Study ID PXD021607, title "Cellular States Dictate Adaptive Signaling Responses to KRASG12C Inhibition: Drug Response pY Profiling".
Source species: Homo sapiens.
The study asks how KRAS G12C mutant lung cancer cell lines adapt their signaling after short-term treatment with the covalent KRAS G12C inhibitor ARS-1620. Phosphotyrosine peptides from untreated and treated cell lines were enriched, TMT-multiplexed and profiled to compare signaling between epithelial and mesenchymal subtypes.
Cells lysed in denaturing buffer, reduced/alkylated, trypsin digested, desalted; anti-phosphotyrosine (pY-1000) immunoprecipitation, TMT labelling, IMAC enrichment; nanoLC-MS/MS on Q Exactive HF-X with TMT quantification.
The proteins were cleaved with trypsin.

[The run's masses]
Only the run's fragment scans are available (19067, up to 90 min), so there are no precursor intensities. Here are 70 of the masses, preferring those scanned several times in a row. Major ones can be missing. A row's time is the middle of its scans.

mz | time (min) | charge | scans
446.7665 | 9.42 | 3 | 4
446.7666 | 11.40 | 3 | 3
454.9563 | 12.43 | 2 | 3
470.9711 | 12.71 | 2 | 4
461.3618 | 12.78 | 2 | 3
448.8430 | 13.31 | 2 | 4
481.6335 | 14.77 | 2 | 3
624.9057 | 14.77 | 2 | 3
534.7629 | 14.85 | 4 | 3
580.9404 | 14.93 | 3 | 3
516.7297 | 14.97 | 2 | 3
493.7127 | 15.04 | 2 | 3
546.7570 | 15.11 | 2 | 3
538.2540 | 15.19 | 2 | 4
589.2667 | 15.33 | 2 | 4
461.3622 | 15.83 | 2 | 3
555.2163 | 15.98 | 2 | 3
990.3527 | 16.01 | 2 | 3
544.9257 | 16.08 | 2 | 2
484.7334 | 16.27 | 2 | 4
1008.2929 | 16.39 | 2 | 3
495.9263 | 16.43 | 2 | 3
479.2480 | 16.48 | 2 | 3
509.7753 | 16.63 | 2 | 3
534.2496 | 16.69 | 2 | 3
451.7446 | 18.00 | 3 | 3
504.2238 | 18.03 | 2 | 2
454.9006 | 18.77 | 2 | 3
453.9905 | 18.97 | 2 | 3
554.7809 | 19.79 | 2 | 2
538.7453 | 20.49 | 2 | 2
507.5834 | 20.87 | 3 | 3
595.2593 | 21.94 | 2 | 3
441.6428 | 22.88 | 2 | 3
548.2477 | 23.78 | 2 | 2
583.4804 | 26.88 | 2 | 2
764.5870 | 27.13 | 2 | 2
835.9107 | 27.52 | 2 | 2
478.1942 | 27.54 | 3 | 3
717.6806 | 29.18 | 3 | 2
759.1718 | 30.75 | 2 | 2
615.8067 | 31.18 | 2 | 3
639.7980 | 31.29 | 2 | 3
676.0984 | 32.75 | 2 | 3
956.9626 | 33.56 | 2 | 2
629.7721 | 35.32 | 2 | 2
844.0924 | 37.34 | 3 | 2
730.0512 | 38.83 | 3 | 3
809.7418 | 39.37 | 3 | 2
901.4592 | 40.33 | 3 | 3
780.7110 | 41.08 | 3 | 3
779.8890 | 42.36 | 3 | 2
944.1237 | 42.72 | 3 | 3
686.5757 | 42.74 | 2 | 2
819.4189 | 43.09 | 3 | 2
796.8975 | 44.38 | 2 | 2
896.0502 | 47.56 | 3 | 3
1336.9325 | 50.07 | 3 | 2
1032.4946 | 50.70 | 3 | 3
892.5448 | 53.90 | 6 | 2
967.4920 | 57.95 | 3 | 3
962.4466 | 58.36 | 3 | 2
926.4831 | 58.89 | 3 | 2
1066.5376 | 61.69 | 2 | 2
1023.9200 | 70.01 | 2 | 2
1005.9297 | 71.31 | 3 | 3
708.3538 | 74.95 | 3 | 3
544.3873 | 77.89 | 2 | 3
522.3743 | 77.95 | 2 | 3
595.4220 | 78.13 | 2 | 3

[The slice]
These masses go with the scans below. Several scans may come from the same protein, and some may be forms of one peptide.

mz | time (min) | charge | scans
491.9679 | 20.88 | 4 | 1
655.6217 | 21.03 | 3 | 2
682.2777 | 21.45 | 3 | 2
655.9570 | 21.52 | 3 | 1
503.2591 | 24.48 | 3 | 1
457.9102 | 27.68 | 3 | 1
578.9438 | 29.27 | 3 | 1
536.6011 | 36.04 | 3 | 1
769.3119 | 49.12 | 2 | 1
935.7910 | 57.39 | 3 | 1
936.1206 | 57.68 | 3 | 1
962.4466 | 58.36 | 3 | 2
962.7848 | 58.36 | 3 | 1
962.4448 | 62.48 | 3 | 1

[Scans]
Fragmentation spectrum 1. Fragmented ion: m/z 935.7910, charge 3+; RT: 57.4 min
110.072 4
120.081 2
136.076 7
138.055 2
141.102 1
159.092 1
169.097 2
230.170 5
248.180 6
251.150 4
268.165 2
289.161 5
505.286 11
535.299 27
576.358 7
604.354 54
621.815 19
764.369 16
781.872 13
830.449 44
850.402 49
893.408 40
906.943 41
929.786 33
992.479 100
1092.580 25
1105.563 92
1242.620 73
Assignment: (+229.16)-TSSVPEYVY(+79.97)NLHLVENDFVGGR at M+1 (confidence 90%) / (+229.16)-TSSVPEY(+79.97)VYNLHLVENDFVGGR at M+1 (confidence 5%)
Localization is not certain.
Identified fragments, assuming the first: 110.072 -> imm H; 120.081 -> imm F; 136.076 -> imm Y; 230.170 -> tag ion; 251.150 -> internal LH; 289.161 -> y3; 505.286 -> b3; 535.299 -> y5; 576.358 -> a4; 604.354 -> b4; 621.815 -> y11 2+; 764.369 -> y7; 830.449 -> b6; 850.402 -> b12 2+; 893.408 -> y8; 906.943 -> b13 2+; 929.786 -> prec-NH3 3+; 992.479 -> y9; 1092.580 -> b8; 1105.563 -> y10; 1242.620 -> y11

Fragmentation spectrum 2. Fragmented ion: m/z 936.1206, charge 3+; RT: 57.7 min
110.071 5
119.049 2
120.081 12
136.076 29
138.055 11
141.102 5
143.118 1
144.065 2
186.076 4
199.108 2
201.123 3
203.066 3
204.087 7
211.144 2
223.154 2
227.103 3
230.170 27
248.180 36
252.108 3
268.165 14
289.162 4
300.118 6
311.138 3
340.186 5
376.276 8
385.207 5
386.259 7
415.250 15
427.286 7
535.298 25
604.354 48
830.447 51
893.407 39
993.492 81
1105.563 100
Assignment: (+229.16)-TSSVPEYVY(+79.97)N(+0.98)LHLVENDFVGGR at M+1 (confidence 75%) / (+229.16)-TSSVPEYVY(+79.97)NLHLVENDFVGGR at M+2 (confidence 10%)
The extra dalton could be deamidation or an isotope peak.
Identified fragments, assuming the first: 110.071 -> imm H; 120.081 -> imm F; 136.076 -> imm Y; 199.108 -> internal PE-CO; 227.103 -> internal PE; 230.170 -> tag ion; 289.162 -> y3; 535.298 -> y5; 604.354 -> b4; 830.447 -> b6; 893.407 -> y8; 993.492 -> b7; 1105.563 -> y10

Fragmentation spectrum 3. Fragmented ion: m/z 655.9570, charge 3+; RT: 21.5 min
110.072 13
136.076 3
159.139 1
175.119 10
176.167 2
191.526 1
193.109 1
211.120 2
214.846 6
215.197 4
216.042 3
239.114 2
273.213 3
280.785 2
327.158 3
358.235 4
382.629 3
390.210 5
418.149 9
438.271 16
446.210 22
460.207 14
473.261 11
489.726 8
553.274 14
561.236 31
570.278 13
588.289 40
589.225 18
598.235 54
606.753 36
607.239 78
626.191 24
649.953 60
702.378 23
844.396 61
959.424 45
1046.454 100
Assignment: (+229.16)-AHY(+79.97)THSDYQYSQR at M+1 (confidence 90%)
Identified fragments: 110.072 -> imm H; 136.076 -> imm Y; 175.119 -> y1; 211.120 -> internal TH-CO; 216.042 -> imm Y(ph); 239.114 -> internal TH; 273.213 -> a1; 390.210 -> y3; 438.271 -> b2; 460.207 -> b5 2+; 553.274 -> y4; 561.236 -> b7 2+; 649.953 -> prec-NH3 3+; 844.396 -> y6; 959.424 -> y7; 1046.454 -> y8

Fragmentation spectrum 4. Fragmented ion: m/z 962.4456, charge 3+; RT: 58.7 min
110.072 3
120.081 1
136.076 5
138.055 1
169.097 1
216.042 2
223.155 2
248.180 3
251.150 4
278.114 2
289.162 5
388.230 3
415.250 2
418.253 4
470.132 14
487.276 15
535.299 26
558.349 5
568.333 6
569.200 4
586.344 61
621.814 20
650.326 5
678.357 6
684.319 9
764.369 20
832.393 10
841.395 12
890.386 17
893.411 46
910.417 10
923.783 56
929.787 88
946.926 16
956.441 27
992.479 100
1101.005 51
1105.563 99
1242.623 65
Assignment: (+229.16)-TSS(+79.97)VPEY(+79.97)VYNLHLVENDFVGGR at M+1 (confidence 45%) / (+229.16)-T(+79.97)SSVPEY(+79.97)VYNLHLVENDFVGGR at M+1 (confidence 20%) / (+229.16)-TSS(+79.97)VPEYVY(+79.97)NLHLVENDFVGGR at M+1 (confidence 15%) / (+229.16)-TS(+79.97)SVPEY(+79.97)VYNLHLVENDFVGGR at M+1 (confidence 10%)
Localization is not certain.
Identified fragments, assuming the first: 110.072 -> imm H; 120.081 -> imm F; 136.076 -> imm Y; 216.042 -> imm Y(ph); 223.155 -> internal LH-CO; 251.150 -> internal LH; 278.114 -> internal YN; 289.162 -> y3; 388.230 -> y4; 418.253 -> b2; 470.132 -> internal PEY(+79.97); 487.276 -> b3-H3PO4; 535.299 -> y5; 569.200 -> internal VPEY(+79.97); 586.344 -> b4-H3PO4; 621.814 -> y11 2+; 650.326 -> y6; 678.357 -> y12 2+; 684.319 -> b4; 764.369 -> y7; 841.395 -> b12-H3PO4 2+; 890.386 -> b12 2+; 893.411 -> y8; 910.417 -> b6; 946.926 -> b13 2+; 956.441 -> prec-NH3 3+; 992.479 -> y9; 1101.005 -> y18 2+; 1105.563 -> y10; 1242.623 -> y11

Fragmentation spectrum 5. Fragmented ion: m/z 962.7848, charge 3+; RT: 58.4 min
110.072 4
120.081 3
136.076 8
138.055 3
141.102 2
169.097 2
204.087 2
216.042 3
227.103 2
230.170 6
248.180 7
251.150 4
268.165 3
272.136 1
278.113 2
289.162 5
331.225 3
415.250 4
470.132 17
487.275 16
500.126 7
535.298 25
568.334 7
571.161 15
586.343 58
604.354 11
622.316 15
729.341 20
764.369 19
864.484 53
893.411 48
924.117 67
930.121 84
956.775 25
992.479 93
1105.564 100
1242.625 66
Assignment: (+229.16)-TSSVPEY(+79.97)VY(+79.97)NLHLVENDFVGGR at M+2 (confidence 35%) / (+229.16)-TSS(+79.97)VPEY(+79.97)VYNLHLVENDFVGGR at M+2 (confidence 20%) / (+229.16)-TS(+79.97)SVPEY(+79.97)VYNLHLVENDFVGGR at M+2 (confidence 10%) / (+229.16)-TSS(+79.97)VPEYVY(+79.97)NLHLVENDFVGGR at M+2 (confidence 10%)
Localization is not certain.
Identified fragments, assuming the first: 110.072 -> imm H; 120.081 -> imm F; 136.076 -> imm Y; 216.042 -> imm Y(ph); 227.103 -> internal PE; 230.170 -> tag ion; 251.150 -> internal LH; 272.136 -> y3-NH3; 289.162 -> y3; 470.132 -> internal PEY(+79.97); 487.275 -> b3-H2O; 535.298 -> y5; 586.343 -> b4-H2O; 604.354 -> b4; 764.369 -> y7; 893.411 -> y8; 992.479 -> y9; 1105.564 -> y10; 1242.625 -> y11

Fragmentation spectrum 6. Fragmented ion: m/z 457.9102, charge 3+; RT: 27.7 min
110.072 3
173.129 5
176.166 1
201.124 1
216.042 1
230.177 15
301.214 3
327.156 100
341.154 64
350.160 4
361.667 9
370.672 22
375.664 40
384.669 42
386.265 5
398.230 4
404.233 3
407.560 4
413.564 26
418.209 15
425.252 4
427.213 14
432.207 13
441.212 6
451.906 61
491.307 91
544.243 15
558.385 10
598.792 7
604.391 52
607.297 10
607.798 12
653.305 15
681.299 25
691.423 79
Assignment: (+229.16)-AY(+79.97)HSLK(+229.16)D (confidence 80%)
Identified fragments: 110.072 -> imm H; 173.129 -> internal SL-CO; 201.124 -> internal SL; 216.042 -> imm Y(ph); 341.154 -> b3 2+; 375.664 -> b4-H2O 2+; 384.669 -> b4 2+; 425.252 -> prec-H3PO4 3+; 432.207 -> b5-H2O 2+; 441.212 -> b5 2+; 451.906 -> prec-H2O 3+; 491.307 -> y2; 544.243 -> b2; 558.385 -> internal SLK(+229.16); 604.391 -> y3; 653.305 -> a3; 681.299 -> b3; 691.423 -> y4

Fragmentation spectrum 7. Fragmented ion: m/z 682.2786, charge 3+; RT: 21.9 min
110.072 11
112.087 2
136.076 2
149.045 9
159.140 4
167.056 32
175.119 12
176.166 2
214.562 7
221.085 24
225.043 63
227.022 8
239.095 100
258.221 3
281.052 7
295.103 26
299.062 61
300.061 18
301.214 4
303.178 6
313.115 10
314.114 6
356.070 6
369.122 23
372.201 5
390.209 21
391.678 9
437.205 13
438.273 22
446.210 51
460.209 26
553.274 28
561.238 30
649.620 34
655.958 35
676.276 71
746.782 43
Assignment: (+229.16)-AHY(+79.97)THSDY(+79.97)QYSQR (confidence 95%)
Identified fragments: 110.072 -> imm H; 112.087 -> imm R-NH3; 136.076 -> imm Y; 175.119 -> y1; 303.178 -> y2; 372.201 -> y3-H2O; 390.209 -> y3; 391.678 -> b4 2+; 438.273 -> b2; 460.209 -> b5 2+; 553.274 -> y4; 561.238 -> b7 2+; 649.620 -> prec-H3PO4 3+; 676.276 -> prec-H2O 3+; 746.782 -> b9 2+

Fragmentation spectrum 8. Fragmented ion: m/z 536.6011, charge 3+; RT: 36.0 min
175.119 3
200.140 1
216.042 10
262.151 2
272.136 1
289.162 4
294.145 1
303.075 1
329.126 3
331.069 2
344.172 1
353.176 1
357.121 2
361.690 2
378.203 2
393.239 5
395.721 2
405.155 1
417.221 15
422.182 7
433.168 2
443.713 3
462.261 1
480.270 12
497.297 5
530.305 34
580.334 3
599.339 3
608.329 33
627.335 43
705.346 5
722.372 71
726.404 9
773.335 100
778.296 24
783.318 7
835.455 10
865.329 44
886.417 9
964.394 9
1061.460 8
Assignment: (+229.16)-YSQNIY(+79.97)IQNR (confidence 99%)
Identified fragments: 175.119 -> y1; 216.042 -> imm Y(ph); 272.136 -> y2-NH3; 289.162 -> y2; 329.126 -> internal IY(+79.97)-CO; 357.121 -> internal IY(+79.97); 393.239 -> b1; 417.221 -> y3; 443.713 -> y6 2+; 462.261 -> b2-H2O; 480.270 -> b2; 530.305 -> y4; 580.334 -> a3; 608.329 -> b3; 705.346 -> b4-NH3; 722.372 -> b4; 773.335 -> y5; 835.455 -> b5; 886.417 -> y6; 1061.460 -> b6-NH3

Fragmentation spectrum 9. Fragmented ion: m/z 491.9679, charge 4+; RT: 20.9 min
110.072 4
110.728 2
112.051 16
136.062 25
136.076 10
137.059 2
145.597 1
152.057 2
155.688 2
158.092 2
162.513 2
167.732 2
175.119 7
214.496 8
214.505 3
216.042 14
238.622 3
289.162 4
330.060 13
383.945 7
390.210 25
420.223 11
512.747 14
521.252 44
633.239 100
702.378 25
Compared with scan 7, this peptide measures about 79.97 Da lighter. The peaks in common include scan 7's y1 and y3. Shifted by that mass, divided by the ion's charge: that scan's b5 2+ to 420.223, b7 2+ to 521.252.
Assignment: (+229.16)-AHYTHSDYQY(+79.97)SQR (confidence 70%) / (+229.16)-AHYTHSDY(+79.97)QYSQR (confidence 30%)
Localization is not certain.
Identified fragments, assuming the first: 110.072 -> imm H; 136.076 -> imm Y; 158.092 -> y1-NH3; 175.119 -> y1; 216.042 -> imm Y(ph); 390.210 -> y3; 420.223 -> b5 2+; 521.252 -> b7 2+; 633.239 -> y4; 702.378 -> b4

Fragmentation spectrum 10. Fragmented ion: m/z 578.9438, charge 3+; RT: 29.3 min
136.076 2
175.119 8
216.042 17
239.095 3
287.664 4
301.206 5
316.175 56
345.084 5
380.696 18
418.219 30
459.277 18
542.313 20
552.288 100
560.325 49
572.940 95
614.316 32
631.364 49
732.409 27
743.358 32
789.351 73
Assignment: (+229.16)-AGTTATY(+79.97)EGRWGR (confidence 98%)
Identified fragments: 136.076 -> imm Y; 175.119 -> y1; 216.042 -> imm Y(ph); 287.664 -> y4 2+; 301.206 -> b1; 316.175 -> y5 2+; 345.084 -> internal TY(+79.97); 380.696 -> y6 2+; 418.219 -> y3; 459.277 -> b3; 542.313 -> b4-H2O; 560.325 -> b4; 572.940 -> prec-H2O 3+; 614.316 -> y5-NH3; 631.364 -> b5; 732.409 -> b6; 743.358 -> y6-NH3

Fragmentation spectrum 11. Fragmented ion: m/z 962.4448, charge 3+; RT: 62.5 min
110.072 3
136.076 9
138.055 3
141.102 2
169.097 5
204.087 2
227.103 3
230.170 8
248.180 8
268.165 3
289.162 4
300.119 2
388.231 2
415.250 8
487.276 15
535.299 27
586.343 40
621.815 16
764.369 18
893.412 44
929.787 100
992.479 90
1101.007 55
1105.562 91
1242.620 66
Assignment: (+229.16)-T(+79.97)SSVPEY(+79.97)VYNLHLVENDFVGGR at M+1 (confidence 25%) / (+229.16)-TSS(+79.97)VPEY(+79.97)VYNLHLVENDFVGGR at M+1 (confidence 20%) / (+229.16)-TS(+79.97)SVPEY(+79.97)VYNLHLVENDFVGGR at M+1 (confidence 15%) / (+229.16)-T(+79.97)SSVPEYVY(+79.97)NLHLVENDFVGGR at M+1 (confidence 15%)
Localization is not certain.
Identified fragments, assuming the first: 110.072 -> imm H; 136.076 -> imm Y; 227.103 -> internal PE; 230.170 -> tag ion; 289.162 -> y3; 388.231 -> y4; 487.276 -> b3-H3PO4; 535.299 -> y5; 586.343 -> b4-H3PO4; 621.815 -> y11 2+; 764.369 -> y7; 893.412 -> y8; 992.479 -> y9; 1101.007 -> y18 2+; 1105.562 -> y10; 1242.620 -> y11

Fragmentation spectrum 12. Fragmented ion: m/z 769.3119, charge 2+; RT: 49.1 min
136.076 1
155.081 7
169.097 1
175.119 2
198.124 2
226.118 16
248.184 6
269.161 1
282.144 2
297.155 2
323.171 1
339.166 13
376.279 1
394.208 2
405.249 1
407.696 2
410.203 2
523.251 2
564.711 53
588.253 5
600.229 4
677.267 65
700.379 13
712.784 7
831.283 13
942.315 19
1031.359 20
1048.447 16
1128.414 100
Assignment: (+42.01)-AAPGAPAEY(+79.97)GY(+79.97)IR (confidence 99%)
Identified fragments: 136.076 -> imm Y; 155.081 -> internal PG; 169.097 -> internal AP; 175.119 -> y1; 226.118 -> internal APG; 282.144 -> b3; 297.155 -> internal APGA; 323.171 -> internal PGAP; 339.166 -> b4; 394.208 -> internal PGAPA; 410.203 -> b5; 523.251 -> internal PGAPAE; 564.711 -> y8 2+; 588.253 -> y4; 600.229 -> y9 2+; 677.267 -> y11 2+; 712.784 -> y12 2+; 831.283 -> y5; 942.315 -> y6-H2O; 1031.359 -> y7; 1128.414 -> y8

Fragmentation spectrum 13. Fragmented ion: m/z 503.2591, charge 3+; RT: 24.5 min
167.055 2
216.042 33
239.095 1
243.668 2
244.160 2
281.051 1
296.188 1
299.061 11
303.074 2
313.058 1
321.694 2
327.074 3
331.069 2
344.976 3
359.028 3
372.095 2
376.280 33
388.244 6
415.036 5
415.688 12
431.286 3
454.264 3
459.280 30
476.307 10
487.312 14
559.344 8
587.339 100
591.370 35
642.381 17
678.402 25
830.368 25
Assignment: (+229.16)-GTAQY(+79.97)SSQK(+229.16) (confidence 99%)
Identified fragments: 216.042 -> imm Y(ph); 244.160 -> y2-NH3 2+; 296.188 -> y3 2+; 303.074 -> internal Y(+79.97)S-CO; 313.058 -> internal Y(+79.97)S-H2O; 331.069 -> internal Y(+79.97)S; 372.095 -> internal QY(+79.97); 376.280 -> y1; 388.244 -> b2; 431.286 -> a3; 459.280 -> b3; 487.312 -> y2-NH3; 559.344 -> a4; 587.339 -> b4; 591.370 -> y3; 678.402 -> y4; 830.368 -> b5

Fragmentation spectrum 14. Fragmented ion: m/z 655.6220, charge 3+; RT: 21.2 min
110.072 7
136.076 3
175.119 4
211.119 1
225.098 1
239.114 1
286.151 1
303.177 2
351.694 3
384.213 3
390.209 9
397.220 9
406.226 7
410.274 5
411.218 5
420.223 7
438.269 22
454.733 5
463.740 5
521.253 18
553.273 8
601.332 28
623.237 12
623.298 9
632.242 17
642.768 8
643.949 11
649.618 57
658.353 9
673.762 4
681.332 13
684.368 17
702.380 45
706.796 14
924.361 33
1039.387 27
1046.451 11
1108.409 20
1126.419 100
Against scan 7, the neutral mass is about 79.97 Da lighter. Shared peaks include that scan's b2, y1, y2, y3 and y4. Shifted by that mass, divided by the ion's charge: that scan's b4 2+ to 351.694, b5 2+ to 420.223, b7 2+ to 521.253, b9 2+ to 706.796.
Assignment: (+229.16)-AHYTHSDY(+79.97)QYSQR (confidence 99%)
Identified fragments: 110.072 -> imm H; 136.076 -> imm Y; 175.119 -> y1; 211.119 -> internal TH-CO; 225.098 -> internal HS; 239.114 -> internal TH; 286.151 -> y2-NH3; 303.177 -> y2; 351.694 -> b4 2+; 390.209 -> y3; 410.274 -> a2; 411.218 -> b5-H2O 2+; 420.223 -> b5 2+; 438.269 -> b2; 454.733 -> b6-H2O 2+; 463.740 -> b6 2+; 521.253 -> b7 2+; 553.273 -> y4; 601.332 -> b3; 623.237 -> y9-H2O 2+; 632.242 -> y9 2+; 642.768 -> b8 2+; 649.618 -> prec-H2O 3+; 673.762 -> y10-H2O 2+; 681.332 -> y5; 684.368 -> b4-H2O; 702.380 -> b4; 706.796 -> b9 2+; 924.361 -> y6; 1039.387 -> y7; 1108.409 -> y8-H2O; 1126.419 -> y8

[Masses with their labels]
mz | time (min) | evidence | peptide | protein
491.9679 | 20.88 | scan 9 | (+229.16)-AHYTHSDYQY(+79.97)SQR (site uncertain) | PKP2
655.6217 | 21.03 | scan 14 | (+229.16)-AHYTHSDY(+79.97)QYSQR | PKP2
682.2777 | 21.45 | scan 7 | (+229.16)-AHY(+79.97)THSDY(+79.97)QYSQR | PKP2
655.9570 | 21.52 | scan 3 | (+229.16)-AHY(+79.97)THSDYQYSQR at M+1 | PKP2
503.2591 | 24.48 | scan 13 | (+229.16)-GTAQY(+79.97)SSQK(+229.16) | PKP2
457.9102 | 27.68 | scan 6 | (+229.16)-AY(+79.97)HSLK(+229.16)D (uncertain) | PKP2, if the peptide is right
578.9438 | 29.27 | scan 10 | (+229.16)-AGTTATY(+79.97)EGRWGR | PKP2
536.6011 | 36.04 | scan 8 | (+229.16)-YSQNIY(+79.97)IQNR | PKP2
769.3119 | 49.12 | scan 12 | (+42.01)-AAPGAPAEY(+79.97)GY(+79.97)IR | PKP2
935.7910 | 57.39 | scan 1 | (+229.16)-TSSVPEYVY(+79.97)NLHLVENDFVGGR at M+1 (site uncertain) | PKP2
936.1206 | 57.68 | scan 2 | (+229.16)-TSSVPEYVY(+79.97)N(+0.98)LHLVENDFVGGR at M+1 (uncertain) | PKP2
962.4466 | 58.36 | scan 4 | (+229.16)-TSS(+79.97)VPEY(+79.97)VYNLHLVENDFVGGR at M+1 (site uncertain) | PKP2
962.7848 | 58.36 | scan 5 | (+229.16)-TSSVPEY(+79.97)VY(+79.97)NLHLVENDFVGGR at M+2 (only a guess) | PKP2, if the peptide is right
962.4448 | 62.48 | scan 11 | (+229.16)-T(+79.97)SSVPEY(+79.97)VYNLHLVENDFVGGR at M+1 (only a guess) | PKP2, if the peptide is right

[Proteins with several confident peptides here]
- Scans 1, 2, 3, 4, 7, 8, 9, 10, 12, 13 and 14: 6 peptides of Plakophilin-2 (PKP2, Q99959). These scans cover residues 2-14, 80-101, 113-134, 159-171 and 626-635 of its 881 residues. Scans 5, 6 and 11 may belong here too.